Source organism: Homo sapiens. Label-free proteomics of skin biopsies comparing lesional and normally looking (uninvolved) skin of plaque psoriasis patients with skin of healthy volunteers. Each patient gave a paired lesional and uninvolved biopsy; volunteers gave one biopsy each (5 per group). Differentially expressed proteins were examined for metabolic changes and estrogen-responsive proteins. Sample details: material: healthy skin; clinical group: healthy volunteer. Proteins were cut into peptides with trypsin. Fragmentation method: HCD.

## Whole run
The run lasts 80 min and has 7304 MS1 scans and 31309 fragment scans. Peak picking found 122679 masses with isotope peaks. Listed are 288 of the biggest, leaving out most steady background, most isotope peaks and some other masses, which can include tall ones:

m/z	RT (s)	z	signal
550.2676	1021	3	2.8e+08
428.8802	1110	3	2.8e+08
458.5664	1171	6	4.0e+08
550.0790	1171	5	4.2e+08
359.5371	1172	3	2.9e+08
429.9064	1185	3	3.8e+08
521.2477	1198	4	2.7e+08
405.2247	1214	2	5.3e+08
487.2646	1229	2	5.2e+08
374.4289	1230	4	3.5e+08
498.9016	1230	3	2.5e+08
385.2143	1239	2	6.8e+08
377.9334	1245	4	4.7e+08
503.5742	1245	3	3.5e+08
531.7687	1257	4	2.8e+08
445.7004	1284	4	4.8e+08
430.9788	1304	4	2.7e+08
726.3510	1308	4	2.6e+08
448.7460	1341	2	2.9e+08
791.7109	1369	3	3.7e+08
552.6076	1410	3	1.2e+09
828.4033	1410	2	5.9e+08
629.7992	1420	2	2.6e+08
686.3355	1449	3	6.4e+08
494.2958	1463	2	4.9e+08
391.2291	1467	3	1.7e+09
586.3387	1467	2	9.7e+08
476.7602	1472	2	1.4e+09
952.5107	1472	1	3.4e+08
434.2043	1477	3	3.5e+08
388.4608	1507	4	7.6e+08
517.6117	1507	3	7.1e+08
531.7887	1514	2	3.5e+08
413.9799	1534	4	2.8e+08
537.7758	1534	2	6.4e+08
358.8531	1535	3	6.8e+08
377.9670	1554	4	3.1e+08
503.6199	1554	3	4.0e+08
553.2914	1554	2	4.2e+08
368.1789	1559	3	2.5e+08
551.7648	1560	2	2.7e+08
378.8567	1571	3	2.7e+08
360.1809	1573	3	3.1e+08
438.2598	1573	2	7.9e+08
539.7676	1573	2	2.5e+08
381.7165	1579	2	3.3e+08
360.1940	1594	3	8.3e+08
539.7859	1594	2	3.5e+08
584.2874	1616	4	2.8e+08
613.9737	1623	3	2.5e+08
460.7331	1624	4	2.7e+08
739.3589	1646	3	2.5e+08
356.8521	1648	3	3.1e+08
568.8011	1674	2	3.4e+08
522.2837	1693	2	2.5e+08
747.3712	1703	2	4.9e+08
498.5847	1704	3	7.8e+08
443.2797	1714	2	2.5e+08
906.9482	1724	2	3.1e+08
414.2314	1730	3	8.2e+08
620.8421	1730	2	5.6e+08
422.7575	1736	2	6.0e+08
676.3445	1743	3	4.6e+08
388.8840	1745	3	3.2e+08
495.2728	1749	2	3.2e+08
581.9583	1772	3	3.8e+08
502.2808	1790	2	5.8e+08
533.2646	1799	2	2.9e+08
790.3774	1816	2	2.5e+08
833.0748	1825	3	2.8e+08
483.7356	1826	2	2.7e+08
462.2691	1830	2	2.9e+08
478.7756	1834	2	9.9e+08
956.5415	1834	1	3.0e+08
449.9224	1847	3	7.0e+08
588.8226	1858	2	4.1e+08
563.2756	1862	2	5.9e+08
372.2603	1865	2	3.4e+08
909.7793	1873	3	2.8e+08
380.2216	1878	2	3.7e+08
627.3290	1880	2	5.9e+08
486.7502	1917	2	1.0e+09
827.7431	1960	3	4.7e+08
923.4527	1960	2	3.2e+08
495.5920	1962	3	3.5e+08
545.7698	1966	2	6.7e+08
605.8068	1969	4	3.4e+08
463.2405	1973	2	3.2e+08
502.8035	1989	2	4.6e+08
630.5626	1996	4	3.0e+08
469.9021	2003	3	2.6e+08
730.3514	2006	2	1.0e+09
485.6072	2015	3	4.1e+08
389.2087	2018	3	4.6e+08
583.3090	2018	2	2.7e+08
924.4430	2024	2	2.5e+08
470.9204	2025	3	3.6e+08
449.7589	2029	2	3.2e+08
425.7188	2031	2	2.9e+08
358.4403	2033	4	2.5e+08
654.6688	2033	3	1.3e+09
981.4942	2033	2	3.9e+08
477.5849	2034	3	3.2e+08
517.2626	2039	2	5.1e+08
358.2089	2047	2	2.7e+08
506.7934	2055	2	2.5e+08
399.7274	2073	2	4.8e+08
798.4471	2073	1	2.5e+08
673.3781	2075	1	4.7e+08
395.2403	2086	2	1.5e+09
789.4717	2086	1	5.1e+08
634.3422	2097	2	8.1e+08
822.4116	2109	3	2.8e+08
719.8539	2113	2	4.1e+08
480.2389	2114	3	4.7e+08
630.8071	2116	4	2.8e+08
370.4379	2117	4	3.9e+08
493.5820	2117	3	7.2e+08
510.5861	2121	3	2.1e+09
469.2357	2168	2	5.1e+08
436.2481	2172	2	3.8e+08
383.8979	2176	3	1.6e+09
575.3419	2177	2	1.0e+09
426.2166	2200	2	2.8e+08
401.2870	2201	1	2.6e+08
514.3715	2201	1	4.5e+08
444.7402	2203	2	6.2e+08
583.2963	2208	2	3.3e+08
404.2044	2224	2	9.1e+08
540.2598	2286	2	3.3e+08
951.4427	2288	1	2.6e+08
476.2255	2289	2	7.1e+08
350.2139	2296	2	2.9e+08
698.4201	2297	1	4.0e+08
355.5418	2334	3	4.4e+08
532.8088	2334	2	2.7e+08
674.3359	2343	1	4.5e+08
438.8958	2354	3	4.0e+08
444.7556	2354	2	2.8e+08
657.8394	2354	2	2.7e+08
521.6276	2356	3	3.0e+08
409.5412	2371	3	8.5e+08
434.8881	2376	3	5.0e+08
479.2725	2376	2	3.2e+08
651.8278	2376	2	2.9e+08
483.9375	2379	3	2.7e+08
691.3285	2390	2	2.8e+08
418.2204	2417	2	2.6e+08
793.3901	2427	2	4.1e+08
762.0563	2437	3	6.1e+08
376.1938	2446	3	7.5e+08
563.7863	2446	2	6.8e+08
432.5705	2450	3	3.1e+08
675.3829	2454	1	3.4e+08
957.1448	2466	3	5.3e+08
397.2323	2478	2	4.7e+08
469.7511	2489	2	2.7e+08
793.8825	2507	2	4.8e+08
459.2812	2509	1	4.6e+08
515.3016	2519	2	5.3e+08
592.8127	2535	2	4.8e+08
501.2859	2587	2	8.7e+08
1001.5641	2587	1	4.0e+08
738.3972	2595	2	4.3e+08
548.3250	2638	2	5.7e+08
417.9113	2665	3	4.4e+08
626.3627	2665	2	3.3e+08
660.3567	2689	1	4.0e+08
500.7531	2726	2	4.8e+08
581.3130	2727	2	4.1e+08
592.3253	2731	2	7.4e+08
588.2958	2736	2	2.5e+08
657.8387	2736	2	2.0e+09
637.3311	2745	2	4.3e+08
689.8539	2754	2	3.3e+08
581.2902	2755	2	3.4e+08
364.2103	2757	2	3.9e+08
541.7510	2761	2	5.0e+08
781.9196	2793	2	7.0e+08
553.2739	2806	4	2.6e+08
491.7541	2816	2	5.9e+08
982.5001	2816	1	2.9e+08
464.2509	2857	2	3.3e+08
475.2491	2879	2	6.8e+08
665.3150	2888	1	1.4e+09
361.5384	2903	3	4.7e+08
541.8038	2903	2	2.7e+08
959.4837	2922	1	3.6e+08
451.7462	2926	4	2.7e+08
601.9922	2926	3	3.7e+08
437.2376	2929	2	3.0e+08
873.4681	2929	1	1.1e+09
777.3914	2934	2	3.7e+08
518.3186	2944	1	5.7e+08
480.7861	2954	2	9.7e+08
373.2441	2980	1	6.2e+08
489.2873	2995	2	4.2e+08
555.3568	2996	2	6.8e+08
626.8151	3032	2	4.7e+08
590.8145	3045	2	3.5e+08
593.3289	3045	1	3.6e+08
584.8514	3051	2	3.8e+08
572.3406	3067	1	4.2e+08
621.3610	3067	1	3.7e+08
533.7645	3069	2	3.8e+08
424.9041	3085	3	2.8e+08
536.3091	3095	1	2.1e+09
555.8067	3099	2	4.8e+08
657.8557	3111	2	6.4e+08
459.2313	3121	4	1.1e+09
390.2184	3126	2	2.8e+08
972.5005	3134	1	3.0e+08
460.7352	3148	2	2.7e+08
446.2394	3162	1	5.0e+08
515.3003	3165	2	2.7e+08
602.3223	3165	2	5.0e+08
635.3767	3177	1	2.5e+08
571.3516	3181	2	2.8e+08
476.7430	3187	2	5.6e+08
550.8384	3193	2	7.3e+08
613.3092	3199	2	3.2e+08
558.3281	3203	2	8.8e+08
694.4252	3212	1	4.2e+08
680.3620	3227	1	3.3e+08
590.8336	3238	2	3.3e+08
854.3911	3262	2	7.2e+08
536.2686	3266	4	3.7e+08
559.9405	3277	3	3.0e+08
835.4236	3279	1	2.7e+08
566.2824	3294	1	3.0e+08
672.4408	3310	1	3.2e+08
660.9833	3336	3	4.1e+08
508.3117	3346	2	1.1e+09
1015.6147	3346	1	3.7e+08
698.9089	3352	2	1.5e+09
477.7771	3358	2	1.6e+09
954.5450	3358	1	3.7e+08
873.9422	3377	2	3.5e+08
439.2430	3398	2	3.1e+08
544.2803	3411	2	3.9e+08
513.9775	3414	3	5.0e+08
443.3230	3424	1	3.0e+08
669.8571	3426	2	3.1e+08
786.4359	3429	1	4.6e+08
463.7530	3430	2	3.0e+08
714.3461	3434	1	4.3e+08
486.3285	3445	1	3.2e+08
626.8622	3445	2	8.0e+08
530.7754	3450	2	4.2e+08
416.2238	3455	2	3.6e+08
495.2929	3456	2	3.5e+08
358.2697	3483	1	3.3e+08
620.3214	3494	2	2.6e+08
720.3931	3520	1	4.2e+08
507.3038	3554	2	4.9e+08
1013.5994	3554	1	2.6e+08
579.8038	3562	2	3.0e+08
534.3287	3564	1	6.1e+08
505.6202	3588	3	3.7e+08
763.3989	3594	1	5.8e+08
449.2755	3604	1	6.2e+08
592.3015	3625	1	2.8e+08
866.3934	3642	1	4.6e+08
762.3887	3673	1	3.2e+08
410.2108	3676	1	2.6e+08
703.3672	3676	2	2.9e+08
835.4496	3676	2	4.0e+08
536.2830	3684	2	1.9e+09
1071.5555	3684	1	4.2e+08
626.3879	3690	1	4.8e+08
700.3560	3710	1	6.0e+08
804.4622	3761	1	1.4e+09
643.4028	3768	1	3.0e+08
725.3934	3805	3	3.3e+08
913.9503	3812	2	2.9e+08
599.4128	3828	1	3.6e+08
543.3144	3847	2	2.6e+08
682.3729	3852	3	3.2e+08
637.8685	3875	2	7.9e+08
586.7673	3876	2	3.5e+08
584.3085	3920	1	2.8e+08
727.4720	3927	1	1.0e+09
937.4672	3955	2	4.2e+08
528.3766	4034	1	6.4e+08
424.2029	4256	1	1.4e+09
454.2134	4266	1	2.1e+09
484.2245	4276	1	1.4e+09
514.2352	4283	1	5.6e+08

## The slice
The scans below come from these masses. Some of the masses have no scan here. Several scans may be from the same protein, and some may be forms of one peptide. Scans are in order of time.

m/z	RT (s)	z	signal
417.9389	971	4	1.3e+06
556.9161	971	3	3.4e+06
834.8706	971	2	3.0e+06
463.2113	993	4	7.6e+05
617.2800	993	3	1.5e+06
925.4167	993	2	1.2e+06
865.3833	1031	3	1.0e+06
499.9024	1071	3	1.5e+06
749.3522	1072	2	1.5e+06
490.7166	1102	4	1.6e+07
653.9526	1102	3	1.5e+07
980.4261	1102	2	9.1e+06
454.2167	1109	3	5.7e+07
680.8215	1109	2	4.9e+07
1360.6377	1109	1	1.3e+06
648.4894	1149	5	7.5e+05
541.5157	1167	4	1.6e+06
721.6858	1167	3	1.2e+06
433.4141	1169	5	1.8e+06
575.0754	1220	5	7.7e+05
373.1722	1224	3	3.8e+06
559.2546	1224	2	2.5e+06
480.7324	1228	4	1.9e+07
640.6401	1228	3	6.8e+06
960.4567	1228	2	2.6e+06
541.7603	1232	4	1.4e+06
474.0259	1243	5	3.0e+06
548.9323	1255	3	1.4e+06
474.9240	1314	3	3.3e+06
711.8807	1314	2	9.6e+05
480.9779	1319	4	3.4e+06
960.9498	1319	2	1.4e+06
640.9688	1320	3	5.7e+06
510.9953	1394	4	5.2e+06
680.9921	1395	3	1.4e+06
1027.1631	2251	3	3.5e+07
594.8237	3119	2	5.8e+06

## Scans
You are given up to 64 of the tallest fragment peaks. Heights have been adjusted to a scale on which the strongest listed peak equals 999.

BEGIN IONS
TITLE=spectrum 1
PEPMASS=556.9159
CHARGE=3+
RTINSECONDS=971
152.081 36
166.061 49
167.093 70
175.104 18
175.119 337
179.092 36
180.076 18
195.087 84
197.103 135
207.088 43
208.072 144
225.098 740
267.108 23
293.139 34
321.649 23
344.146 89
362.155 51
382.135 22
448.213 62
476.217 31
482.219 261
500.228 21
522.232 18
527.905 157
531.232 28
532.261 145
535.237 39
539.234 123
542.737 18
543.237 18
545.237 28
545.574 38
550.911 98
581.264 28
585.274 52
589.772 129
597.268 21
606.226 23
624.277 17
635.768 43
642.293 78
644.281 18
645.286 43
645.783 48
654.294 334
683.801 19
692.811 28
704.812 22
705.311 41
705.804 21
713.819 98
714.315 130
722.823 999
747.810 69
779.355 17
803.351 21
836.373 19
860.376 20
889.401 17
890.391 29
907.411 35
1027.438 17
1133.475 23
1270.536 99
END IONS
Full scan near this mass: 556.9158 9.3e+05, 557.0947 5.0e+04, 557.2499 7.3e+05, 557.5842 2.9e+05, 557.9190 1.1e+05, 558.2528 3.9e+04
Candidate: SHHEDRAGHGHSADR (prob. 99%)
From: Filaggrin (FLG, P20930)
Peak labels:
mz,ion
722.823,y13^2
225.098,b2
175.119,y1
654.294,y12^2
482.219,y13^3
527.905,y14^3
532.261,y10^2
197.103,a2
714.315,y13-NH3^2
589.772,y11^2
713.819,y13-H2O^2
550.911,prec-H2O^3
344.146,b3-H2O
195.087,int(GH)
642.293,y6
167.093,int(GH-CO)
747.810,b14^2
448.213,y4
585.274,y5
362.155,b3
645.783,b12-H2O^2
645.286,y12-H2O^2
207.088,b2-H2O
907.411,y9
293.139,y5^2
890.391,b8
581.264,y11-NH3^2
321.649,y6^2
606.226,b5
267.108,int(HE)
382.135,int(HED)
836.373,y8
543.237,b10^2 13C
542.737,b10^2
624.277,y6-H2O
779.355,y7
889.401,y9-H2O
1027.438,b9

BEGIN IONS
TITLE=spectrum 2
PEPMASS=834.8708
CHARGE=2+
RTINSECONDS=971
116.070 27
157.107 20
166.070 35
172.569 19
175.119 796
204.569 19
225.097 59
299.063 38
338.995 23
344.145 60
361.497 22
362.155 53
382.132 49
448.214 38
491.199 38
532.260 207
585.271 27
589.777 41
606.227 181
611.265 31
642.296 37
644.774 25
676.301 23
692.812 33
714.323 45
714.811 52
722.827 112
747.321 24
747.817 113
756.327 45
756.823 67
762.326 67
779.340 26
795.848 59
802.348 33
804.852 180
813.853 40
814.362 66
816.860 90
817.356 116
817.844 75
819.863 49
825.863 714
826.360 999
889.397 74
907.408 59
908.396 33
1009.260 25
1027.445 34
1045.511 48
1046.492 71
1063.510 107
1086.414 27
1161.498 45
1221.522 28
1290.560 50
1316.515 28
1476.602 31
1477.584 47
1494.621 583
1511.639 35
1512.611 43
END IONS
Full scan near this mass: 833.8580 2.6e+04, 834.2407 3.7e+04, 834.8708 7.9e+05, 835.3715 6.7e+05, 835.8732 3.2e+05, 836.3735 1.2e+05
The same neutral mass as scan 1, in a different charge state and at about the same time. Shared peaks include scan 1's y1, y4, y5, y6, y9, y10^2, y11^2 and y13^2.
Candidate: SHHEDRAGHGHSADR (prob. 99%)
From: Filaggrin (FLG, P20930)
Peak labels:
mz,ion
826.360,prec-NH3^2
175.119,y1
825.863,prec-H2O^2
1494.621,b14
532.260,y10^2
606.227,b5
747.817,b14^2
722.827,y13^2
1063.510,y10
889.397,y9-H2O
1046.492,y10-NH3
762.326,b6
344.145,b3-H2O
907.408,y9
225.097,b2
362.155,b3
1290.560,b12-H2O
382.132,int(HED)
1045.511,y10-H2O
1477.584,b14-NH3
1161.498,y11-NH3
589.777,y11^2
448.214,y4
491.199,b4
642.296,y6
1027.445,b9
611.265,b11^2
1476.602,b14-H2O
1221.522,b11
585.271,y5
157.107,y1-H2O

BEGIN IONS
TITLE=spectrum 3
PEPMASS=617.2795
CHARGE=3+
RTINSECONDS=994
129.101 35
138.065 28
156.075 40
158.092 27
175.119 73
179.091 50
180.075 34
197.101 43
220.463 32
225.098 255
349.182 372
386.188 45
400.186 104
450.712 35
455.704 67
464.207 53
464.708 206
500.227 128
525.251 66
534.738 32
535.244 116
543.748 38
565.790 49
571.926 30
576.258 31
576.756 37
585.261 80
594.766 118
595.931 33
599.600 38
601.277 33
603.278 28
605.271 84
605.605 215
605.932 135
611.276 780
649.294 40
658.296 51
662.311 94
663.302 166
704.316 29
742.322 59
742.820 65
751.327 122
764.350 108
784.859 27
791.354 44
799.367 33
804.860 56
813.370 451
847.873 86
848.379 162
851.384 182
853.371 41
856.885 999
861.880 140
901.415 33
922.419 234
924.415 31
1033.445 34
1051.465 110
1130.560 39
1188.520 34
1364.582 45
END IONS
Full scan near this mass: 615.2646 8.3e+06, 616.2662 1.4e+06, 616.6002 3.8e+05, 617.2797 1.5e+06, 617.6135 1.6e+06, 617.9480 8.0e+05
Candidate: HSGSRHHEASTQADSSR (prob. 99%)
From: Filaggrin (FLG, P20930)
Peak labels:
mz,ion
856.885,y16^2
611.276,prec-H2O^3
813.370,y15^2
349.182,y3
225.098,b2
922.419,y9
464.708,b8^2
851.384,y8
663.302,y6
848.379,y16-NH3^2
500.227,b9^2
751.327,b14^2
594.766,y11^2
535.244,y5
1051.465,y10
764.350,y7
400.186,b7^2
662.311,b6
847.873,y16-H2O^2
585.261,b11-H2O^2
175.119,y1
455.704,b8-H2O^2
525.251,b5
742.820,b14-NH3^2
742.322,b14-H2O^2
804.860,y15-NH3^2
464.207,y4
658.296,b12^2
197.101,a2
649.294,b12-H2O^2
543.748,b10^2
1188.520,y11
1033.445,y10-H2O
799.367,b7
534.738,b10-H2O^2
158.092,y1-NH3
784.859,y14^2

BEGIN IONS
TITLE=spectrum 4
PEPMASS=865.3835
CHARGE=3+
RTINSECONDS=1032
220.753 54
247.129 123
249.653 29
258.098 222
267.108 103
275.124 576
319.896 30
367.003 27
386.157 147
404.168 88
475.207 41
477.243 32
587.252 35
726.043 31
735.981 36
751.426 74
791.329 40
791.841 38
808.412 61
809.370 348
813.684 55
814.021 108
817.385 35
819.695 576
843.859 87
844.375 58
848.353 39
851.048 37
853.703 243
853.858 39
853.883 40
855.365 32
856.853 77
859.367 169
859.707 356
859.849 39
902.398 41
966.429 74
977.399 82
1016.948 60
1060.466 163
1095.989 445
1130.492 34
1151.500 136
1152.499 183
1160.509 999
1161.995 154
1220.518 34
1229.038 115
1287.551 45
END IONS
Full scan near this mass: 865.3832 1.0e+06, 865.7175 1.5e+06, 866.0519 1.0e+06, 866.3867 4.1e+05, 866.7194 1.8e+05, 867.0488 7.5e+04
Candidate: HHEASTQADSSRHSQSGQGESAGSR (prob. 90%)
From: Filaggrin (FLG, P20930)
Peak labels:
mz,ion
1160.509,y23^2
275.124,b2
819.695,y24^3
1095.989,y22^2
859.707,prec-NH3^3
809.370,y16^2
859.367,prec-H2O^3
1060.466,y21^2
386.157,b3-H2O
1151.500,y23-H2O^2
247.129,a2
1229.038,y24^2
267.108,int(HE)
404.168,b3
977.399,b9
966.429,b18^2
1016.948,y20^2
844.375,b8-H2O
1287.551,y13
902.398,b17^2
475.207,b4
791.329,b7
1220.518,y24-NH3^2
477.243,y5

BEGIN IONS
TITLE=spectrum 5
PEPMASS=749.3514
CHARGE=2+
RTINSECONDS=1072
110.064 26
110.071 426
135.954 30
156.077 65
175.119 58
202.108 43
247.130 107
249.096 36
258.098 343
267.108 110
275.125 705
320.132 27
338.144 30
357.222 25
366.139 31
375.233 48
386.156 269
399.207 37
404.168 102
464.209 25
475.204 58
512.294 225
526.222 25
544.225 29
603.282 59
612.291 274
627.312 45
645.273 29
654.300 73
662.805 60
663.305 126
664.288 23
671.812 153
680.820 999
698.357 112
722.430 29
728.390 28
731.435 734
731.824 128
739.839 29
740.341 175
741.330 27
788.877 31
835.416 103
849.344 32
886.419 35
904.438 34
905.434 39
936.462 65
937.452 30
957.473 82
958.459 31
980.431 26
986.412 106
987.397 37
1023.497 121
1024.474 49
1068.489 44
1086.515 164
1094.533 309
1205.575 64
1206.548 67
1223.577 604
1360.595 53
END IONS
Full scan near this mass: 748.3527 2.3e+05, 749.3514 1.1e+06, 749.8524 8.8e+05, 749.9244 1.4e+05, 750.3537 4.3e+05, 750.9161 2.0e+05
Candidate: HHEASTHADISRH (prob. 99%)
From: Filaggrin (FLG, P20930)
Peak labels:
mz,ion
680.820,y12^2
275.125,b2
1223.577,y11
110.071,immonium H
1094.533,y10
612.291,y11^2
386.156,b3-H2O
512.294,y4
740.341,prec-H2O^2
671.812,b12^2
663.305,b12-NH3^2
1023.497,y9
698.357,y6
267.108,int(HE)
247.130,a2
986.412,b9
835.416,y7
404.168,b3
1206.548,y11-NH3
936.462,y8
156.077,y1
1205.575,y11-H2O
662.805,b12-H2O^2
603.282,y11-H2O^2
475.204,b4
399.207,y3
249.096,int(HE-H2O)
338.144,int(HEA)
645.273,b6-H2O
544.225,b5-H2O
320.132,int(HEA-H2O)
357.222,int(ISR)

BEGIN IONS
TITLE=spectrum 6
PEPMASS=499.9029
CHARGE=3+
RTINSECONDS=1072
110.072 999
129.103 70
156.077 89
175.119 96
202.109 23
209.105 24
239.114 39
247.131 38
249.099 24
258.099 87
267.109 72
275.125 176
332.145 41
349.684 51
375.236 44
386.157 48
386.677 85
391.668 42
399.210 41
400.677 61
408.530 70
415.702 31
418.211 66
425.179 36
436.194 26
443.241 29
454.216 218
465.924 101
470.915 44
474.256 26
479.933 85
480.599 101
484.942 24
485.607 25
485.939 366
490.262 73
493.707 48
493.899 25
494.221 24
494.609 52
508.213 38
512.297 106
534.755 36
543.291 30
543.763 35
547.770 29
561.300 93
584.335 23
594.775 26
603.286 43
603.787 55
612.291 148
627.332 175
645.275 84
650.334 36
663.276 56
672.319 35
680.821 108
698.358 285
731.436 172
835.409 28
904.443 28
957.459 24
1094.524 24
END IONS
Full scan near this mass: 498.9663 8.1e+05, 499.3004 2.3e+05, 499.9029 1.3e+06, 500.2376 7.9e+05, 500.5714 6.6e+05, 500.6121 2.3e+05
Same neutral mass as scan 5, in a different charge state and at about the same time. The peaks in common include scan 5's y1, y3, y4, y6, y7, y10, y11^2 and y12^2.
Candidate: HHEASTHADISRH (prob. 99%)
From: Filaggrin (FLG, P20930)
Peak labels:
mz,ion
110.072,immonium H
698.358,y6
454.216,y12^3
275.125,b2
612.291,y11^2
680.821,y12^2
512.297,y4
156.077,y1
645.275,b6-H2O
267.109,int(HE)
408.530,y11^3
418.211,y7^2
400.677,b7^2
603.787,y11-H2O^2 13C
349.684,y6^2
386.157,b3-H2O
493.707,b9^2
603.286,y11-H2O^2
391.668,b7-H2O^2
332.145,b6^2
399.210,y3
239.114,int(TH)
247.131,a2
425.179,int(HEAS)
547.770,y10^2
835.409,y7
436.194,b8^2
493.899,prec-H2O^3
1094.524,y10
249.099,int(HE-H2O)
209.105,int(HA)

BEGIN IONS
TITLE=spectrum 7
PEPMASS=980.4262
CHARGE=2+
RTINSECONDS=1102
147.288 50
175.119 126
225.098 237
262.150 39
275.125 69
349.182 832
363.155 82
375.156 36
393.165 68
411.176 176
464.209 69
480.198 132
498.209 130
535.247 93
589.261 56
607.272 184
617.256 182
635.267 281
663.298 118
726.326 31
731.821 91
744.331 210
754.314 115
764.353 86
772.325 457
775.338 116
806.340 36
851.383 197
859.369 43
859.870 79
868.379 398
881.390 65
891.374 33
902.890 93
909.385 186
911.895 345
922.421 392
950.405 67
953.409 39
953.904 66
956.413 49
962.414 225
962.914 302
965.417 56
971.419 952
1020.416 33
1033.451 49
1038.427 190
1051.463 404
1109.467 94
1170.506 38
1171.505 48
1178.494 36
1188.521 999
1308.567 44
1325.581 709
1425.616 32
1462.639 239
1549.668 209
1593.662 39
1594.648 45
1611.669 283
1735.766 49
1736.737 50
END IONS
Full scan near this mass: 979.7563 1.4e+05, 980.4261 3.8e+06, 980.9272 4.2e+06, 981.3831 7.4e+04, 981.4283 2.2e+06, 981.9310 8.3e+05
Candidate: HSWSHHHEASTQADSSR (prob. 99%)
From: Filaggrin (FLG, P20930)
Peak labels:
mz,ion
1188.521,y11
971.419,prec-H2O^2
349.182,y3
1325.581,y12
772.325,b6
1051.463,y10
868.379,y15^2
922.421,y9
911.895,y16^2
1611.669,b14
635.267,b5
1462.639,y13
225.098,b2
744.331,a6
1549.668,y14
851.383,y8
1038.427,b8
909.385,b7
607.272,a5
617.256,b5-H2O
411.176,b3
480.198,b4-H2O
498.209,b4
175.119,y1
663.298,y6
775.338,y14^2
754.314,b6-H2O
1109.467,b9
535.247,y5
902.890,y16-H2O^2
731.821,y13^2
764.353,y7
859.870,y15-NH3^2
464.209,y4
275.125,int(HH)
393.165,b3-H2O
881.390,a7
1033.451,y10-H2O
1171.505,y11-NH3
1594.648,b14-NH3
859.369,y15-H2O^2
262.150,y2
1593.662,b14-H2O
1170.506,y11-H2O
1178.494,b10-H2O
806.340,b14^2
891.374,b7-H2O
1020.416,b8-H2O

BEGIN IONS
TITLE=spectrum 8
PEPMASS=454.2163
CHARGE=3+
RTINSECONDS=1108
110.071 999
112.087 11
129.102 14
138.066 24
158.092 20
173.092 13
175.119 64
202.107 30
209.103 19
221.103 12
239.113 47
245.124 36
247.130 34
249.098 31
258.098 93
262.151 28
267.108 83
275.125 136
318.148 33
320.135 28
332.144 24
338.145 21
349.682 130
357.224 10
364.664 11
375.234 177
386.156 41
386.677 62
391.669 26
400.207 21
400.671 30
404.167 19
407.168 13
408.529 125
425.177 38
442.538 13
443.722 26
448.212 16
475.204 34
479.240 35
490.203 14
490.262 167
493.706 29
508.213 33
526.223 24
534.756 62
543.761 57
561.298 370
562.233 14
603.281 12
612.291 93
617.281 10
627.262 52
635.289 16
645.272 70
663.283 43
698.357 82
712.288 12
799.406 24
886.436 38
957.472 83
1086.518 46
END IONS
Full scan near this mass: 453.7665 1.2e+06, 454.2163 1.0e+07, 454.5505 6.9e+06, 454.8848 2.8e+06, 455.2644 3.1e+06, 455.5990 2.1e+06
Against scan 6, this peptide measures about 137.06 Da lighter. Recurring here: that scan's b2, b6^2, b7^2 and b9^2. Moved by the same mass, divided by the ion's charge: scan 6's y3 to 262.151 (y2 here), y4 to 375.234 (y3 here), y6 to 561.298 (y5 here), y7 to 698.357 (y6 here), y7^2 to 349.682 (y6^2 here).
Candidate: HHEASTHADISR (prob. 99%)
From: Filaggrin (FLG, P20930)
Peak labels:
mz,ion
110.071,immonium H
561.298,y5
375.234,y3
490.262,y4
275.125,b2
349.682,y6^2
408.529,y11^3
612.291,y11^2
267.108,int(HE)
957.472,y9
698.357,y6
645.272,b6-H2O
175.119,y1
534.756,y10-H2O^2
543.761,y10^2
239.113,int(TH)
1086.518,y10
663.283,b6
386.156,b3-H2O
425.177,int(HEAS)
886.436,y8
245.124,y2-NH3
479.240,y9^2
247.130,a2
475.204,b4
249.098,int(HE-H2O)
400.671,b7^2
493.706,b9^2
320.135,int(HEA-H2O)
262.151,y2
443.722,y8^2
391.669,b7-H2O^2
332.144,b6^2
138.066,b2^2
799.406,y7
400.207,y7^2
338.145,int(HEA)
158.092,y1-NH3
404.167,b3
209.103,int(HA)
635.289,a6
448.212,prec-H2O^3
562.233,b5
603.281,y11-H2O^2
221.103,int(TH-H2O)
112.087,immonium R-NH3
357.224,y3-H2O

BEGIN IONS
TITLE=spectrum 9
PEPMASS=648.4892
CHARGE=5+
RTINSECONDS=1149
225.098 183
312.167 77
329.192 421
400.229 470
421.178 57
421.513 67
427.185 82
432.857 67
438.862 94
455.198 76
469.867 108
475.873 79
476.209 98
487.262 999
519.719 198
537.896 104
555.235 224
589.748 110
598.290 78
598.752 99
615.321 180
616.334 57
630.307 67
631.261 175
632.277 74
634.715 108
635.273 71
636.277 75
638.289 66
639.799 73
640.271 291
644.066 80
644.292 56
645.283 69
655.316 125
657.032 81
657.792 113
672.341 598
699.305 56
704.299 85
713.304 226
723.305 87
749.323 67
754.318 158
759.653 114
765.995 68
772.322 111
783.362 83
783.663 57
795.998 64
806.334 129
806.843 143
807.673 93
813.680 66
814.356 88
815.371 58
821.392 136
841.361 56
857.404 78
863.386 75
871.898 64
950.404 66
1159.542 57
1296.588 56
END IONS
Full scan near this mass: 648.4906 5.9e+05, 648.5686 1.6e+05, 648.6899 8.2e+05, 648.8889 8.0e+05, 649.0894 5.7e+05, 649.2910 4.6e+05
Against scan 7, this peptide measures about 1278.57 Da heavier. Recurring here: scan 7's b2, b5, b6 and b14^2.
Candidate: HSWSHHHEASTQADSSR[+0.9840]HSQSGQGQSAGPR (prob. 80%)
From: Filaggrin (FLG, P20930), if the peptide is right
Peak labels:
mz,ion
487.262,y5
672.341,y7
400.229,y4
329.192,y3
640.271,b11-H2O^2
713.304,b12^2
555.235,b9^2
519.719,b8^2
225.098,b2
615.321,y6
754.318,b6-H2O
806.334,b14^2
655.316,y7-NH3
772.322,b6
589.748,b10-H2O^2
537.896,b14^3
598.752,b10^2
476.209,b12^3 13C
704.299,b12-H2O^2
475.873,b12^3
598.290,y6-NH3
312.167,y3-NH3
455.198,b7^2
863.386,y17-NH3^2
639.799,y13-H2O^2
635.273,b5
813.680,b22^3
871.898,y17^2
1159.542,y12
1296.588,y13

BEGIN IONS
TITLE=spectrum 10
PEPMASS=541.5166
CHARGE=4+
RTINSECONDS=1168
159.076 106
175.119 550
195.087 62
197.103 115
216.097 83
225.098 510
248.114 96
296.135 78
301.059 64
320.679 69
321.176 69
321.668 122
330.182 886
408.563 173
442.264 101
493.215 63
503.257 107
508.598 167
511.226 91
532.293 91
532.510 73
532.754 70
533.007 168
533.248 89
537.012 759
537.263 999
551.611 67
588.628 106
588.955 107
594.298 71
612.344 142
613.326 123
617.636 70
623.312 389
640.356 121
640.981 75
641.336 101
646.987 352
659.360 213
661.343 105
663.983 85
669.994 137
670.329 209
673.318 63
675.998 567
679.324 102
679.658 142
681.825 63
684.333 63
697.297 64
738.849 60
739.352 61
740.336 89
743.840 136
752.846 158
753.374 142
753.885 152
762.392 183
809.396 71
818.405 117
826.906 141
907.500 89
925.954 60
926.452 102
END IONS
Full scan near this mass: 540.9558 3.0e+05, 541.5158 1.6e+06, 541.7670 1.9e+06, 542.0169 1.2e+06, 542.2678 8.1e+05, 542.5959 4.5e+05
Candidate: HSASQEGQDTIRGHPGSSRR (prob. 99%)
From: Filaggrin (FLG, P20930)
Peak labels:
mz,ion
537.263,prec-NH3^4
330.182,y6^2
537.012,prec-H2O^4
675.998,y19^3
175.119,y1
225.098,b2
623.312,y17^3
646.987,y18^3
659.360,y6
762.392,y14^2
408.563,y11^3
508.598,y14^3
752.846,b14^2
753.885,y14-NH3^2
612.344,y11^2
826.906,y15^2
743.840,b14-H2O^2
321.668,y6-NH3^2
818.405,y15-NH3^2
197.103,a2
159.076,int(SA)
661.343,y12-NH3^2
926.452,y17-NH3^2 13C
511.226,b5
216.097,int(SQ)
296.135,b3
594.298,y16^3
321.176,y6-H2O^2
551.611,y15^3
697.297,b7
493.215,b5-H2O
195.087,int(GH)
925.954,y17-NH3^2

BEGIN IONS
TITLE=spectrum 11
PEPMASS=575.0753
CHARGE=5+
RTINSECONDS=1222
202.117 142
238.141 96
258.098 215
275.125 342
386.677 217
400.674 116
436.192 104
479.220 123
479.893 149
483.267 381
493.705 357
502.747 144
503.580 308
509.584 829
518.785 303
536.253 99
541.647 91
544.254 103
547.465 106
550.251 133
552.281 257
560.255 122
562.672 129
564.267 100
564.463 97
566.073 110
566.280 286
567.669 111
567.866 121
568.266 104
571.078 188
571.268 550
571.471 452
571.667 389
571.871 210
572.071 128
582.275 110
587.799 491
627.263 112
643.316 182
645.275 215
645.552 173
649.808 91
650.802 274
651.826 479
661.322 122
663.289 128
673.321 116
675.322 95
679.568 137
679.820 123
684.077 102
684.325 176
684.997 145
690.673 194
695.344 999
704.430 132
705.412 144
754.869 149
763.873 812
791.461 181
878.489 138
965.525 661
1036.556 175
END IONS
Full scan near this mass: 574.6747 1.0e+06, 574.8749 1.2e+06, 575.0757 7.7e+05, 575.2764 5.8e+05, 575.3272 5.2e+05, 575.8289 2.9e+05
Candidate: HHEASTHADISRHSQAVQGQSEGSRR selected as M+3 (prob. 80%) / HHEASTHADISRHSQ[+0.9840]AVQGQSEGSRR selected as M+2 (prob. 10%)
The 1 Da shift has two readings: isotope or deamidation.
From: Filaggrin (FLG, P20930)
Peak labels (first sequence):
mz,ion
695.344,y13^2
509.584,y14^3
763.873,y14^2
587.799,y11^2
651.826,y12^2
493.705,b9^2
275.125,b2
552.281,y10^2
645.275,b6-H2O
571.078,prec-NH3^5
643.316,y12-NH3^2
754.869,y14-H2O^2
502.747,y9^2
550.251,b10^2
663.289,b6
400.674,b7^2
436.192,b8^2
238.141,y4^2

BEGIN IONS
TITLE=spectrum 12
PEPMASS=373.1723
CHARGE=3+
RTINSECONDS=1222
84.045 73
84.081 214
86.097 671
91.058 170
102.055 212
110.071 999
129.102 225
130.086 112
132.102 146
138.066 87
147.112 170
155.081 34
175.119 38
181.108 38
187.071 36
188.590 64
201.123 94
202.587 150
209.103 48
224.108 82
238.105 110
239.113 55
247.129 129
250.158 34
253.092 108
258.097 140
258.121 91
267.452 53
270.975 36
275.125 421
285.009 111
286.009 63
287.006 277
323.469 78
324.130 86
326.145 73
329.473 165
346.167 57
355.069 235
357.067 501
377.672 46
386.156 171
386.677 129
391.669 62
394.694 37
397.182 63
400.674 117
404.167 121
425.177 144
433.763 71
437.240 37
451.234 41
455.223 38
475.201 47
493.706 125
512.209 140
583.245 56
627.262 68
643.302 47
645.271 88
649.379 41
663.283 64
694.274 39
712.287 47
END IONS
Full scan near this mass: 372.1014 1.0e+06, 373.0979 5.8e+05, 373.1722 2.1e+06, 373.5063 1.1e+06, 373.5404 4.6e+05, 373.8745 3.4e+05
Relative to scan 8, the neutral mass is about 243.13 Da lighter. Recurring here: that scan's b2, b2^2, b3, b4, b6, b7^2 and b9^2. Moved by the same mass: that scan's y3 to 132.102 (y1 here), y4 to 247.129 (y2 here), y6 to 455.223 (y4 here), y8 to 643.302 (y6 here).
Candidate: HHEASTHADI (prob. 99%)
From: Filaggrin (FLG, P20930)
Peak labels:
mz,ion
110.071,immonium H
86.097,immonium L/I
275.125,b2
102.055,immonium E
386.156,b3-H2O
202.587,b3^2
132.102,y1
425.177,int(HEAS)
247.129,y2
493.706,b9^2
404.167,b3
400.674,b7^2
238.105,b4^2
645.271,b6-H2O
138.066,b2^2
324.130,int(HAD)
326.145,int(STH)
84.045,immonium E-H2O
663.283,b6
397.182,int(ASTH)
391.669,b7-H2O^2
239.113,int(TH)
209.103,int(HA)
475.201,b4
643.302,y6
181.108,int(HA-CO)
455.223,y4
187.071,int(AD)

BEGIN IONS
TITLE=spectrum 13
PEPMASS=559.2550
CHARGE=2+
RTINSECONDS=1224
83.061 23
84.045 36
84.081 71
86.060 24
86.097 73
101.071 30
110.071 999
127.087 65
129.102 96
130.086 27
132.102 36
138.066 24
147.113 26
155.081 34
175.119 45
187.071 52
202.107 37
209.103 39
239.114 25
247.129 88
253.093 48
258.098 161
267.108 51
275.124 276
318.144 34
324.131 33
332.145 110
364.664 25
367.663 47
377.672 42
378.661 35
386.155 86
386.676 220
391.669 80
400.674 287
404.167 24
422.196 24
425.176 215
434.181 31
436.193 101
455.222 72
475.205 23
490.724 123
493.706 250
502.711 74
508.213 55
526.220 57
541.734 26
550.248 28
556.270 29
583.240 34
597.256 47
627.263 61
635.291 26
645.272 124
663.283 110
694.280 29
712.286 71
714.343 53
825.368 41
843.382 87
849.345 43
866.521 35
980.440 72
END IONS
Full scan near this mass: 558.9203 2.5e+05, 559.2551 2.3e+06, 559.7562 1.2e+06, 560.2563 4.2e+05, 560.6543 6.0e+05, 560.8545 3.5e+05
The same neutral mass as scan 12, in a different charge state and at about the same time. The peaks in common include scan 12's b3, b4, b6, b7^2, b9^2, y1, y2 and y4.
Candidate: HHEASTHADI (prob. 99%)
From: Filaggrin (FLG, P20930)
Peak labels:
mz,ion
110.071,immonium H
400.674,b7^2
275.124,b2
493.706,b9^2
425.176,int(HEAS)
645.272,b6-H2O
490.724,y9^2
663.283,b6
332.145,b6^2
436.193,b8^2
247.129,y2
843.382,y8
386.155,b3-H2O
391.669,b7-H2O^2
86.097,immonium L/I
455.222,y4
980.440,y9
714.343,y7
187.071,int(AD)
267.108,int(HE)
825.368,y8-H2O
209.103,int(HA)
132.102,y1
84.045,immonium E-H2O
324.131,int(HAD)
556.270,y5
550.248,prec-H2O^2
635.291,a6
239.114,int(TH)
422.196,y8^2
404.167,b3
475.205,b4

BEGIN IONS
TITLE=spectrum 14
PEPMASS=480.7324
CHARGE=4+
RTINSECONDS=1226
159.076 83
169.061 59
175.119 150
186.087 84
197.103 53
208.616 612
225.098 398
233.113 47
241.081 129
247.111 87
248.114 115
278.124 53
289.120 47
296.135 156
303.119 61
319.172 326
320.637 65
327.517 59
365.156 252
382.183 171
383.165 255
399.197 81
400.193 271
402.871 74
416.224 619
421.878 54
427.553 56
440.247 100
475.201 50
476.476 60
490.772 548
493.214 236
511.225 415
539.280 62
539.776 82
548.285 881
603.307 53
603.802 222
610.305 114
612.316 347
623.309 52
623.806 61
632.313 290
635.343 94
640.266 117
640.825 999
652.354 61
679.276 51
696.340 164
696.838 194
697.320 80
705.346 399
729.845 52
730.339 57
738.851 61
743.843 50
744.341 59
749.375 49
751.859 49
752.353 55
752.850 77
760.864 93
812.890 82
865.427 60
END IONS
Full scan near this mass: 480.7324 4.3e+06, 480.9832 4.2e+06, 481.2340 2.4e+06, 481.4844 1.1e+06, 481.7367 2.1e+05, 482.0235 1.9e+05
Candidate: HSASQEGQDTIRGHPGSR (prob. 99%)
From: Filaggrin (FLG, P20930)
Peak labels:
mz,ion
640.825,y12^2
548.285,y10^2
416.224,y4
208.616,y4^2
490.772,y9^2
511.225,b5
705.346,y13^2
225.098,b2
612.316,y11^2
319.172,y3
632.313,y12-NH3^2
383.165,b4
365.156,b4-H2O
493.214,b5-H2O
603.802,y11-NH3^2
696.838,y13-NH3^2
696.340,y13-H2O^2
296.135,b3
175.119,y1
640.266,b6
610.305,y6
440.247,y8^2
760.864,y14-NH3^2
247.111,b5-H2O^2
186.087,int(GQ)
159.076,int(SA)
812.890,y15^2
539.776,y10-NH3^2
399.197,y4-NH3
752.850,b14^2
320.637,b6^2
539.280,y10-H2O^2
476.476,prec-NH3^4
327.517,y9^3
744.341,b14-H2O^2 13C
427.553,y12^3
603.307,y11-H2O^2
197.103,a2
278.124,b3-H2O
679.276,b7-H2O
743.843,b14-H2O^2
749.375,y7-NH3

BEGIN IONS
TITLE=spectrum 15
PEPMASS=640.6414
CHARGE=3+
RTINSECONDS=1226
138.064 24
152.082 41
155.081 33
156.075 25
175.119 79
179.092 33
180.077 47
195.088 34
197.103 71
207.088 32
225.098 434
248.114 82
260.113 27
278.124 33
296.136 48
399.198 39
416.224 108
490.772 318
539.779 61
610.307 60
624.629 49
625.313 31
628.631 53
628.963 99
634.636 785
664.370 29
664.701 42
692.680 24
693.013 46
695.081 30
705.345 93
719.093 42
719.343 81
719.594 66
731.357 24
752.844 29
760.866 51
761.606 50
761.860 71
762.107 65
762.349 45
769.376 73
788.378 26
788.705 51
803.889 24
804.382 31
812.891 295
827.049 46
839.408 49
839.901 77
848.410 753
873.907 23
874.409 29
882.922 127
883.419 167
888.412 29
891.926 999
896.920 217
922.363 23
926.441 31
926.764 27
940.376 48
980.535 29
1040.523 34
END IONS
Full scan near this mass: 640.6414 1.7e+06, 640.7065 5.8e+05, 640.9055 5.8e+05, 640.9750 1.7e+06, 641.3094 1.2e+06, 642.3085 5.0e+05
Same neutral mass as scan 14, in a different charge state and at about the same time. Recurring here: scan 14's b3, b14^2, y1, y4, y6, y9^2, y13^2 and y15^2.
Candidate: HSASQEGQDTIRGHPGSR (prob. 99%)
From: Filaggrin (FLG, P20930)
Peak labels:
mz,ion
891.926,y17^2
634.636,prec-H2O^3
848.410,y16^2
225.098,b2
490.772,y9^2
812.891,y15^2
883.419,y17-NH3^2
882.922,y17-H2O^2
416.224,y4
705.345,y13^2
175.119,y1
839.901,y16-NH3^2
769.376,y14^2
197.103,a2
610.307,y6
760.866,y14-NH3^2
839.408,y16-H2O^2
296.136,b3
940.376,b9
399.198,y4-NH3
195.088,int(GH)
278.124,b3-H2O
155.081,int(PG)
207.088,b2-H2O
804.382,y15-NH3^2
752.844,b14^2
980.535,y9
803.889,y15-H2O^2
922.363,b9-H2O

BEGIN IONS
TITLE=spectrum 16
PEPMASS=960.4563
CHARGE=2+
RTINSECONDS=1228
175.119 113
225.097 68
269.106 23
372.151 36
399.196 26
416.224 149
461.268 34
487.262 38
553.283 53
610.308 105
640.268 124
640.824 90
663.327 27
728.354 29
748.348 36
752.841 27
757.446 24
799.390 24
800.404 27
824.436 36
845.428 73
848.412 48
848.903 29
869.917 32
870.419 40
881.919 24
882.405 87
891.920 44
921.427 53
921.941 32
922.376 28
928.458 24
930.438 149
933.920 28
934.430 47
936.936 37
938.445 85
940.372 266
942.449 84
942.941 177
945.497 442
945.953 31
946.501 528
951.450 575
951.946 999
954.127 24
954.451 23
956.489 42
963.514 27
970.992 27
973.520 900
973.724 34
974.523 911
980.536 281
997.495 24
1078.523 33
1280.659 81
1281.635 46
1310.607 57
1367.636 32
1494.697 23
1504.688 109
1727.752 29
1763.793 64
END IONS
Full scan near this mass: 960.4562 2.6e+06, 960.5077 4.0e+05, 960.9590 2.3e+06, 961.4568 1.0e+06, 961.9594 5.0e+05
The same neutral mass as scan 14, in a different charge state and at about the same time. Shared peaks include scan 14's b2, b6, b14^2, y1, y4, y6 and y12^2.
Candidate: HSASQEGQDTIRGHPGSR (prob. 90%)
From: Filaggrin (FLG, P20930)
Peak labels:
mz,ion
951.946,prec-NH3^2
951.450,prec-H2O^2
980.536,y9
940.372,b9
416.224,y4
640.268,b6
175.119,y1
1504.688,b14
610.308,y6
640.824,y12^2
1280.659,y12
225.097,b2
1310.607,b12
553.283,y5
848.412,y16^2
891.920,y17^2
1078.523,y10-NH3
1367.636,b13
963.514,y9-NH3
752.841,b14^2
399.196,y4-NH3

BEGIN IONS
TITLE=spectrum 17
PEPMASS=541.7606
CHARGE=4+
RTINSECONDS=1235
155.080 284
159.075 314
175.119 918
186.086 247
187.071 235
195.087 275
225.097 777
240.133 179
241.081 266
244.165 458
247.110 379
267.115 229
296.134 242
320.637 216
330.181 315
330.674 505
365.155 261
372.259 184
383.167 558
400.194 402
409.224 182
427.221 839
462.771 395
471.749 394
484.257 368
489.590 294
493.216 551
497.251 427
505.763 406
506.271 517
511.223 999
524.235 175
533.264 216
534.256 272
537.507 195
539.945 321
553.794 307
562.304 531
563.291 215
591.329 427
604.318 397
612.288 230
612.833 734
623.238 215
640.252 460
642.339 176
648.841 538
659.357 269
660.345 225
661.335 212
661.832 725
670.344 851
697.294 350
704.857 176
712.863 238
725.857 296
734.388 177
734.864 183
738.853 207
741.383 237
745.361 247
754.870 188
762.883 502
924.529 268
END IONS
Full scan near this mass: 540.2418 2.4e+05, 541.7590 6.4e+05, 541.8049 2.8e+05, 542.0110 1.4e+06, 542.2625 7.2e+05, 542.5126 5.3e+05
Against scan 10, the neutral mass is about 0.98 Da heavier. Recurring here: scan 10's b2, b3, b5, b7 and y1. Moved by the same mass, divided by the ion's charge: scan 10's y6 to 660.345, y6^2 to 330.674, y11^2 to 612.833, y14^2 to 762.883.
Candidate: HSASQEGQDTIRGHPGSSR[+0.9840]R (prob. 70%) / HSASQEGQDTIR[+0.9840]GHPGSSRR (prob. 15%)
Localization is not certain.
From: Filaggrin (FLG, P20930)
Peak labels (first sequence):
mz,ion
511.223,b5
175.119,y1
670.344,y12^2
225.097,b2
612.833,y11^2
661.832,y12-NH3^2
383.167,b4
493.216,b5-H2O
562.304,y10^2
506.271,y4
330.674,y6^2
762.883,y14^2
497.251,y9-NH3^2
505.763,y9^2
604.318,y11-NH3^2
247.110,b5-H2O^2
697.294,b7
159.075,int(SA)
553.794,y10-NH3^2
725.857,y13-NH3^2
155.080,int(PG)
195.087,int(GH)
365.155,b4-H2O
186.086,int(GQ)
296.134,b3
187.071,int(EG)
660.345,y6
320.637,b6^2
623.238,b6-NH3
563.291,y5
661.335,y12-H2O^2
537.507,prec-NH3^4
734.388,y13^2
642.339,y6-H2O

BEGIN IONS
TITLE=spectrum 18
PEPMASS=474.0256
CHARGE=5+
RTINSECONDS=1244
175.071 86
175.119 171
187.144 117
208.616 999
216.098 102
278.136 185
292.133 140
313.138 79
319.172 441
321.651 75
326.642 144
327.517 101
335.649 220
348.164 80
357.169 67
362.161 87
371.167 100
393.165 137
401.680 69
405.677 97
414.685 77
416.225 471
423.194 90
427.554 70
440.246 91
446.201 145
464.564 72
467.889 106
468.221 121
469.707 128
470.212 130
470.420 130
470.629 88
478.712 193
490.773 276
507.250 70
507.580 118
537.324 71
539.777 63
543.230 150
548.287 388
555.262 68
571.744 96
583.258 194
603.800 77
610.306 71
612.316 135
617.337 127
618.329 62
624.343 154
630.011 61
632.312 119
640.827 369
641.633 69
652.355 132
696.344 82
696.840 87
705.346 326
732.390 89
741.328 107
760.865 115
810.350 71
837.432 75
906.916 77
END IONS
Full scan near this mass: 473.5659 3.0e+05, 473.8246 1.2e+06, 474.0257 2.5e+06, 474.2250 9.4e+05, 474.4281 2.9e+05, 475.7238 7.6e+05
Candidate: DSSRHSASQEGQDTIRGHPGSR selected as M+1 (prob. 99%)
From: Filaggrin (FLG, P20930)
Peak labels:
mz,ion
208.616,y4^2
416.225,y4
319.172,y3
548.287,y10^2
640.827,y12^2
705.346,y13^2
490.773,y9^2
335.649,b6^2
583.258,b5
478.712,b9^2
175.119,y1
543.230,b10^2
446.201,b4
326.642,b6-H2O^2
292.133,b5^2
612.316,y11^2
470.212,b9-H2O^2 13C
470.420,prec-NH3^5
469.707,b9-H2O^2
632.312,y12-NH3^2
760.865,y14-NH3^2
741.328,b7
216.098,int(SQ)
327.517,y9^3
371.167,b7^2
405.677,b8-H2O^2
571.744,b11^2
440.246,y8^2
696.840,y13-NH3^2
362.161,b7-H2O^2
175.071,a2
696.344,y13-H2O^2
603.800,y11-NH3^2
906.916,b17^2
414.685,b8^2
610.306,y6
810.350,b8-H2O
427.554,y12^3
555.262,a5
539.777,y10-NH3^2

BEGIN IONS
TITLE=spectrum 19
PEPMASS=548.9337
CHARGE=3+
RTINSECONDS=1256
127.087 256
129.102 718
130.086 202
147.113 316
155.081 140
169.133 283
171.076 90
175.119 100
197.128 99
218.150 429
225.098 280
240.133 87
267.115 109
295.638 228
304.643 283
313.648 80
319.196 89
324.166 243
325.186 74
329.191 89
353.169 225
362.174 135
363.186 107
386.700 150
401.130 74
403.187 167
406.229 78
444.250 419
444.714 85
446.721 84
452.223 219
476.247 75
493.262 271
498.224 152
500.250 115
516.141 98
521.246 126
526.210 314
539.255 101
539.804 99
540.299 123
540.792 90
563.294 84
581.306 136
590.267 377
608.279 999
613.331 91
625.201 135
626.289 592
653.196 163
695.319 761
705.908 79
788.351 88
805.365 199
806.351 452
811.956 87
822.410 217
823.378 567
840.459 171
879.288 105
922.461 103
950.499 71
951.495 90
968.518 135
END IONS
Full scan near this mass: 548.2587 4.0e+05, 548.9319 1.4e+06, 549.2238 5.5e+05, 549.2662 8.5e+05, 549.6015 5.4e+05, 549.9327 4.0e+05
Candidate: SHVQSSPVQSDSSTAK (prob. 99%)
From: Filaggrin (FLG, P20930)
Peak labels:
mz,ion
695.319,y7
129.102,y1-H2O
626.289,b6
823.378,y8
806.351,y8-NH3
218.150,y2
147.113,y1
169.133,int(PV-CO)
225.098,b2
493.262,y5
324.166,b3
353.169,b7-H2O^2
452.223,b4
822.410,b8
130.086,y1-NH3
805.365,y8-H2O
403.187,y8-H2O^2
362.174,b7^2
521.246,b5-H2O
539.255,b5
197.128,int(PV)
319.196,y3
313.648,b6^2
406.229,y4
325.186,int(PVQ)

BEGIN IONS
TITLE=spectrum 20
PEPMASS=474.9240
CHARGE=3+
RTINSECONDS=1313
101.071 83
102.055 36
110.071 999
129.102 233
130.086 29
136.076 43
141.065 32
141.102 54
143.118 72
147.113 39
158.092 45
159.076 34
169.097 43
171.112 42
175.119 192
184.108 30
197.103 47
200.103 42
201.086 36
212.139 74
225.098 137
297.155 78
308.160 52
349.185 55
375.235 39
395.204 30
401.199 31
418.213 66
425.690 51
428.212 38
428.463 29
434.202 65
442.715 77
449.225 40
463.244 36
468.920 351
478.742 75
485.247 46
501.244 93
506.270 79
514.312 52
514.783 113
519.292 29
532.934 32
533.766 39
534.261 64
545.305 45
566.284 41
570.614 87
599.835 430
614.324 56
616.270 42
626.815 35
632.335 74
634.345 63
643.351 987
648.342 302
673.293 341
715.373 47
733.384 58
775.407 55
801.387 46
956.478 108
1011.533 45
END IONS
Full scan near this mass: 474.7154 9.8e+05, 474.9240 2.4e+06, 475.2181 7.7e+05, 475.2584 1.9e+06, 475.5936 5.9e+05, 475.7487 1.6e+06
Candidate: HSGIPRGQASSAVR (prob. 90%)
From: Filaggrin (FLG, P20930)
Peak labels:
mz,ion
110.071,immonium H
643.351,y13^2
599.835,y12^2
468.920,prec-H2O^3
175.119,y1
225.098,b2
514.783,y10^2
101.071,immonium Q
506.270,y10-NH3^2
143.118,int(GI-CO)
634.345,y13-H2O^2
775.407,y8
197.103,a2
1011.533,y10-NH3
158.092,y1-NH3
171.112,int(GI)
200.103,int(QA)
566.284,b12-H2O^2
159.076,int(AS)
141.065,int(AS-H2O)
395.204,b4
519.292,y5

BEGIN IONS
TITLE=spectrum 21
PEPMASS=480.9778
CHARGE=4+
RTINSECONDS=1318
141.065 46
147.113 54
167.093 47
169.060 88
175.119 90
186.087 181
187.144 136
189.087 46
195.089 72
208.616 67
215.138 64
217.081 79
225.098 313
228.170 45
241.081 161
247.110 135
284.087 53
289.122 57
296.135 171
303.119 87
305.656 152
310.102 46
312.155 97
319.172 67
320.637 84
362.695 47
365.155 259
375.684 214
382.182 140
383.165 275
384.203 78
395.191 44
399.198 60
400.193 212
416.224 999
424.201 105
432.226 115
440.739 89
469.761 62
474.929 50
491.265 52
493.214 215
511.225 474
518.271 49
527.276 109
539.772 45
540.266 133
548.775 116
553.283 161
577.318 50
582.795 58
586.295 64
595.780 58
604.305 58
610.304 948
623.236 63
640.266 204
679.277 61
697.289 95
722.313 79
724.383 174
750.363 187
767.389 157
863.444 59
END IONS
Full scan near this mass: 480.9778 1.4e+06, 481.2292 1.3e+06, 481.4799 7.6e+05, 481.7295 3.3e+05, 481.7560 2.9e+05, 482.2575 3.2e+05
Against scan 15, this peptide measures about 0.98 Da heavier. Shared peaks include scan 15's b2, b3, y1, y4 and y6. Moved by the same mass, divided by the ion's charge: that scan's y9^2 to 491.265.
Candidate: HSASQEGQDTIR[+0.9840]GHPGSR (prob. 90%)
From: Filaggrin (FLG, P20930)
Peak labels:
mz,ion
416.224,y4
610.304,y6
511.225,b5
225.098,b2
383.165,b4
365.155,b4-H2O
493.214,b5-H2O
375.684,y7-NH3^2
640.266,b6
750.363,y7-NH3
186.087,int(GQ)
296.135,b3
553.283,y5
767.389,y7
305.656,y6^2
187.144,int(TI-CO)
247.110,b5-H2O^2
540.266,y10-NH3^2
548.775,y10^2
432.226,y8-NH3^2
697.289,b7
175.119,y1
440.739,y8^2
320.637,b6^2
217.081,int(DT)
195.089,int(GH)
208.616,y4^2
319.172,y3
215.138,int(TI)
623.236,b6-NH3
679.277,b7-H2O
399.198,y4-NH3
863.444,y8-NH3
491.265,y9^2
167.093,int(GH-CO)
189.087,int(DT-CO)
539.772,y10-H2O^2

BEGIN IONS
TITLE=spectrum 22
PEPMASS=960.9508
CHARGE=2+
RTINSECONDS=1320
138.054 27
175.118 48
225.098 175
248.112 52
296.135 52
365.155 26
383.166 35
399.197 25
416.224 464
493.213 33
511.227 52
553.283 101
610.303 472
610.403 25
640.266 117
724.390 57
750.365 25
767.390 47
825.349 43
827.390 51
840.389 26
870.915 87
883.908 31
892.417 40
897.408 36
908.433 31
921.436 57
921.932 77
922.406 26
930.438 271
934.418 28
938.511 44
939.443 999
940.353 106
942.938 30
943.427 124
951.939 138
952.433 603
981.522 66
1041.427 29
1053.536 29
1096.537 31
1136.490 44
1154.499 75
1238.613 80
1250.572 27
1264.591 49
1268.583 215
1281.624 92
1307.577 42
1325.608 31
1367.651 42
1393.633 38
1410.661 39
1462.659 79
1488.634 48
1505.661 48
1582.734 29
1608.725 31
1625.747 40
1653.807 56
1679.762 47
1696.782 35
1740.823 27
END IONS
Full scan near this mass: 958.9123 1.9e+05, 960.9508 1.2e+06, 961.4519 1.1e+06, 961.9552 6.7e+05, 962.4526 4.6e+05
Same neutral mass as scan 21, in a different charge state and at about the same time. Recurring here: that scan's b4, b5, b6, y1, y4, y5, y6 and y7.
Candidate: HSASQEGQDTIR[+0.9840]GHPGSR (prob. 90%)
From: Filaggrin (FLG, P20930)
Peak labels:
mz,ion
952.433,prec-NH3^2
610.303,y6
416.224,y4
225.098,b2
951.939,prec-H2O^2
640.266,b6
553.283,y5
1281.624,y12
1154.499,b11
981.522,y9
511.227,b5
296.135,b3
1264.591,y12-NH3
175.118,y1
1488.634,b14-NH3
1505.661,b14
767.390,y7
1679.762,y16-NH3
1136.490,b11-H2O
825.349,b8
892.417,y17^2
1625.747,y15
1410.661,y13
1393.633,y13-NH3
1696.782,y16
383.166,b4
493.213,b5-H2O
883.908,y17-NH3^2
1096.537,y10
1608.725,y15-NH3
1041.427,b10
365.155,b4-H2O
840.389,y16-NH3^2
399.197,y4-NH3
750.365,y7-NH3

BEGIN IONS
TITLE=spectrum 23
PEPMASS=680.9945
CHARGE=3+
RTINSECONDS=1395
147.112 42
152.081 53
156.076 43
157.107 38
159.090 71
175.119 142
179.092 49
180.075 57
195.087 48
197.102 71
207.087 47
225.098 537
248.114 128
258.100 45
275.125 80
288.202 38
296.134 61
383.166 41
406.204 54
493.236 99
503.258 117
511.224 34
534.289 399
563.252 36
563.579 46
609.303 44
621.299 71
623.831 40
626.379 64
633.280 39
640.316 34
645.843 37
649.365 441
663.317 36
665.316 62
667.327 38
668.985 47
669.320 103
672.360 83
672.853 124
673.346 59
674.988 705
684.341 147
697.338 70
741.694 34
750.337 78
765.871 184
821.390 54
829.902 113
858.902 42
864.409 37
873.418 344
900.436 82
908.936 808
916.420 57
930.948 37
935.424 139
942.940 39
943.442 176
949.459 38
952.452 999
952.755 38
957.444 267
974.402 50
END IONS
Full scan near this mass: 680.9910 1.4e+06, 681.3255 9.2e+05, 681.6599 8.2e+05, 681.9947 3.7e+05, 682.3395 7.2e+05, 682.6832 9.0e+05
Candidate: HSASQYGQDTIRGHPGSSR (prob. 99%)
From: Filaggrin (FLG, P20930)
Peak labels:
mz,ion
952.452,y18^2
908.936,y17^2
674.988,prec-H2O^3
225.098,b2
534.289,y10^2
873.418,y16^2
765.871,y14^2
943.442,y18-H2O^2
684.341,y13^2
175.119,y1
503.258,y5
829.902,y15^2
197.102,a2
697.338,y7
296.134,b3
821.390,y15-NH3^2
406.204,y4
974.402,b9
195.087,int(GH)
207.087,b2-H2O
383.166,b4
157.107,y1-H2O
864.409,y16-H2O^2
511.224,b5
640.316,y6

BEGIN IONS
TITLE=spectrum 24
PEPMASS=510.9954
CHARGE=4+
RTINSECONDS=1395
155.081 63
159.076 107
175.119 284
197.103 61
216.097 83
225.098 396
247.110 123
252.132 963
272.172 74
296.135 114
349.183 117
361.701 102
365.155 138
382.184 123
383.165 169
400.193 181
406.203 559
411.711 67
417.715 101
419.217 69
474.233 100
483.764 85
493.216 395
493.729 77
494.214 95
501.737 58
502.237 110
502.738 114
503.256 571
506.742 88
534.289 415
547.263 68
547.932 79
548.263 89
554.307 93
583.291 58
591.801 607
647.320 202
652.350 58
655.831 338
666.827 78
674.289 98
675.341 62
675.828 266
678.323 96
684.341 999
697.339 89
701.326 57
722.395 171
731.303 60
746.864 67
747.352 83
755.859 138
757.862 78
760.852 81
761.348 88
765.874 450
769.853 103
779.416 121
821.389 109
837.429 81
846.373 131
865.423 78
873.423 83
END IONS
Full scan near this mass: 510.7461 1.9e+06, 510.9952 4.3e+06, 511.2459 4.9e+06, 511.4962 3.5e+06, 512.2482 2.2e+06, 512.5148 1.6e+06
Same neutral mass as scan 23, in a different charge state and at about the same time. Shared peaks include scan 23's y1, y4, y5, y7, y10^2, y13^2, y14^2 and y16^2.
Candidate: HSASQYGQDTIRGHPGSSR (prob. 99%)
From: Filaggrin (FLG, P20930)
Peak labels:
mz,ion
684.341,y13^2
252.132,y5^2
591.801,y11^2
503.256,y5
406.203,y4
765.874,y14^2
534.289,y10^2
225.098,b2
493.216,b5-H2O
655.831,y12^2
175.119,y1
675.828,y13-NH3^2
647.320,y12-NH3^2
383.165,b4
365.155,b4-H2O
247.110,b5-H2O^2
349.183,y3
296.135,b3
821.389,y15-NH3^2
159.076,int(SA)
769.853,b14^2
674.289,b6
697.339,y7
761.348,b14-NH3^2
506.742,prec-NH3^4
483.764,y9^2
216.097,int(SQ)
873.423,y16^2
760.852,b14-H2O^2
155.081,int(PG)
675.341,y13-H2O^2
197.103,a2
731.303,b7
583.291,y11-NH3^2
701.326,b13^2

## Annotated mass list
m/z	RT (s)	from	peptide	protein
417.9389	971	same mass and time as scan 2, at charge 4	SHHEDRAGHGHSADR	FLG
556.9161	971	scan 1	SHHEDRAGHGHSADR	FLG
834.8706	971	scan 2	SHHEDRAGHGHSADR	FLG
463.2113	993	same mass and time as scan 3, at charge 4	HSGSRHHEASTQADSSR	FLG
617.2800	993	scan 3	HSGSRHHEASTQADSSR	FLG
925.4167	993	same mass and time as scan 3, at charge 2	HSGSRHHEASTQADSSR	FLG
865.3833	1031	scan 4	HHEASTQADSSRHSQSGQGESAGSR	FLG
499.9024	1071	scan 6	HHEASTHADISRH	FLG
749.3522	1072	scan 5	HHEASTHADISRH	FLG
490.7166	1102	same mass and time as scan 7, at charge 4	HSWSHHHEASTQADSSR	FLG
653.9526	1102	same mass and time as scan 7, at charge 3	HSWSHHHEASTQADSSR	FLG
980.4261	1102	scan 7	HSWSHHHEASTQADSSR	FLG
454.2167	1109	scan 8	HHEASTHADISR	FLG
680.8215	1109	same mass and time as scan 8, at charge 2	HHEASTHADISR	FLG
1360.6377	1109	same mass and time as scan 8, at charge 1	HHEASTHADISR	FLG
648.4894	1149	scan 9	HSWSHHHEASTQADSSR[+0.9840]HSQSGQGQSAGPR (uncertain)	FLG, if the peptide is right
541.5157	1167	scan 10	HSASQEGQDTIRGHPGSSRR	FLG
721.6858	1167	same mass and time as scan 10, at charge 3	HSASQEGQDTIRGHPGSSRR	FLG
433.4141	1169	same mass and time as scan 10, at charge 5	HSASQEGQDTIRGHPGSSRR	FLG
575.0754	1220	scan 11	HHEASTHADISRHSQAVQGQSEGSRR selected as M+3 (uncertain)	FLG
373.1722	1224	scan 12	HHEASTHADI	FLG
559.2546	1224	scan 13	HHEASTHADI	FLG
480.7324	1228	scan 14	HSASQEGQDTIRGHPGSR	FLG
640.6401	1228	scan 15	HSASQEGQDTIRGHPGSR	FLG
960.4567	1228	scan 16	HSASQEGQDTIRGHPGSR	FLG
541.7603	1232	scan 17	HSASQEGQDTIRGHPGSSR[+0.9840]R (site uncertain)	FLG
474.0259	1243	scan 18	DSSRHSASQEGQDTIRGHPGSR selected as M+1	FLG
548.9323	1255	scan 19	SHVQSSPVQSDSSTAK	FLG
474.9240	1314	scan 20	HSGIPRGQASSAVR	FLG
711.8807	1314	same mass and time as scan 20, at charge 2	HSGIPRGQASSAVR	FLG
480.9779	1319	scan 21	HSASQEGQDTIR[+0.9840]GHPGSR	FLG
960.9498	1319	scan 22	HSASQEGQDTIR[+0.9840]GHPGSR	FLG
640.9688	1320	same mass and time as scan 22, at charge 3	HSASQEGQDTIR[+0.9840]GHPGSR	FLG
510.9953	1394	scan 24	HSASQYGQDTIRGHPGSSR	FLG
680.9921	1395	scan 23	HSASQYGQDTIRGHPGSSR	FLG
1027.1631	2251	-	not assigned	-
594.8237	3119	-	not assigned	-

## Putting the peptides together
- Scans 1, 2, 3, 4, 5, 6, 7, 8, 10, 11, 12, 13, 14, 15, 16, 17, 18, 19, 20, 21, 22, 23 and 24: 14 peptides of Filaggrin (FLG, P20930). These scans cover residues 2858-2883, 3100-3118, 3256-3270, 3315-3328, 3424-3443, 3501-3517, 3744-3765, 3825-3854 and 3911-3926 of its 4061 residues. Scan 9 may belong here too.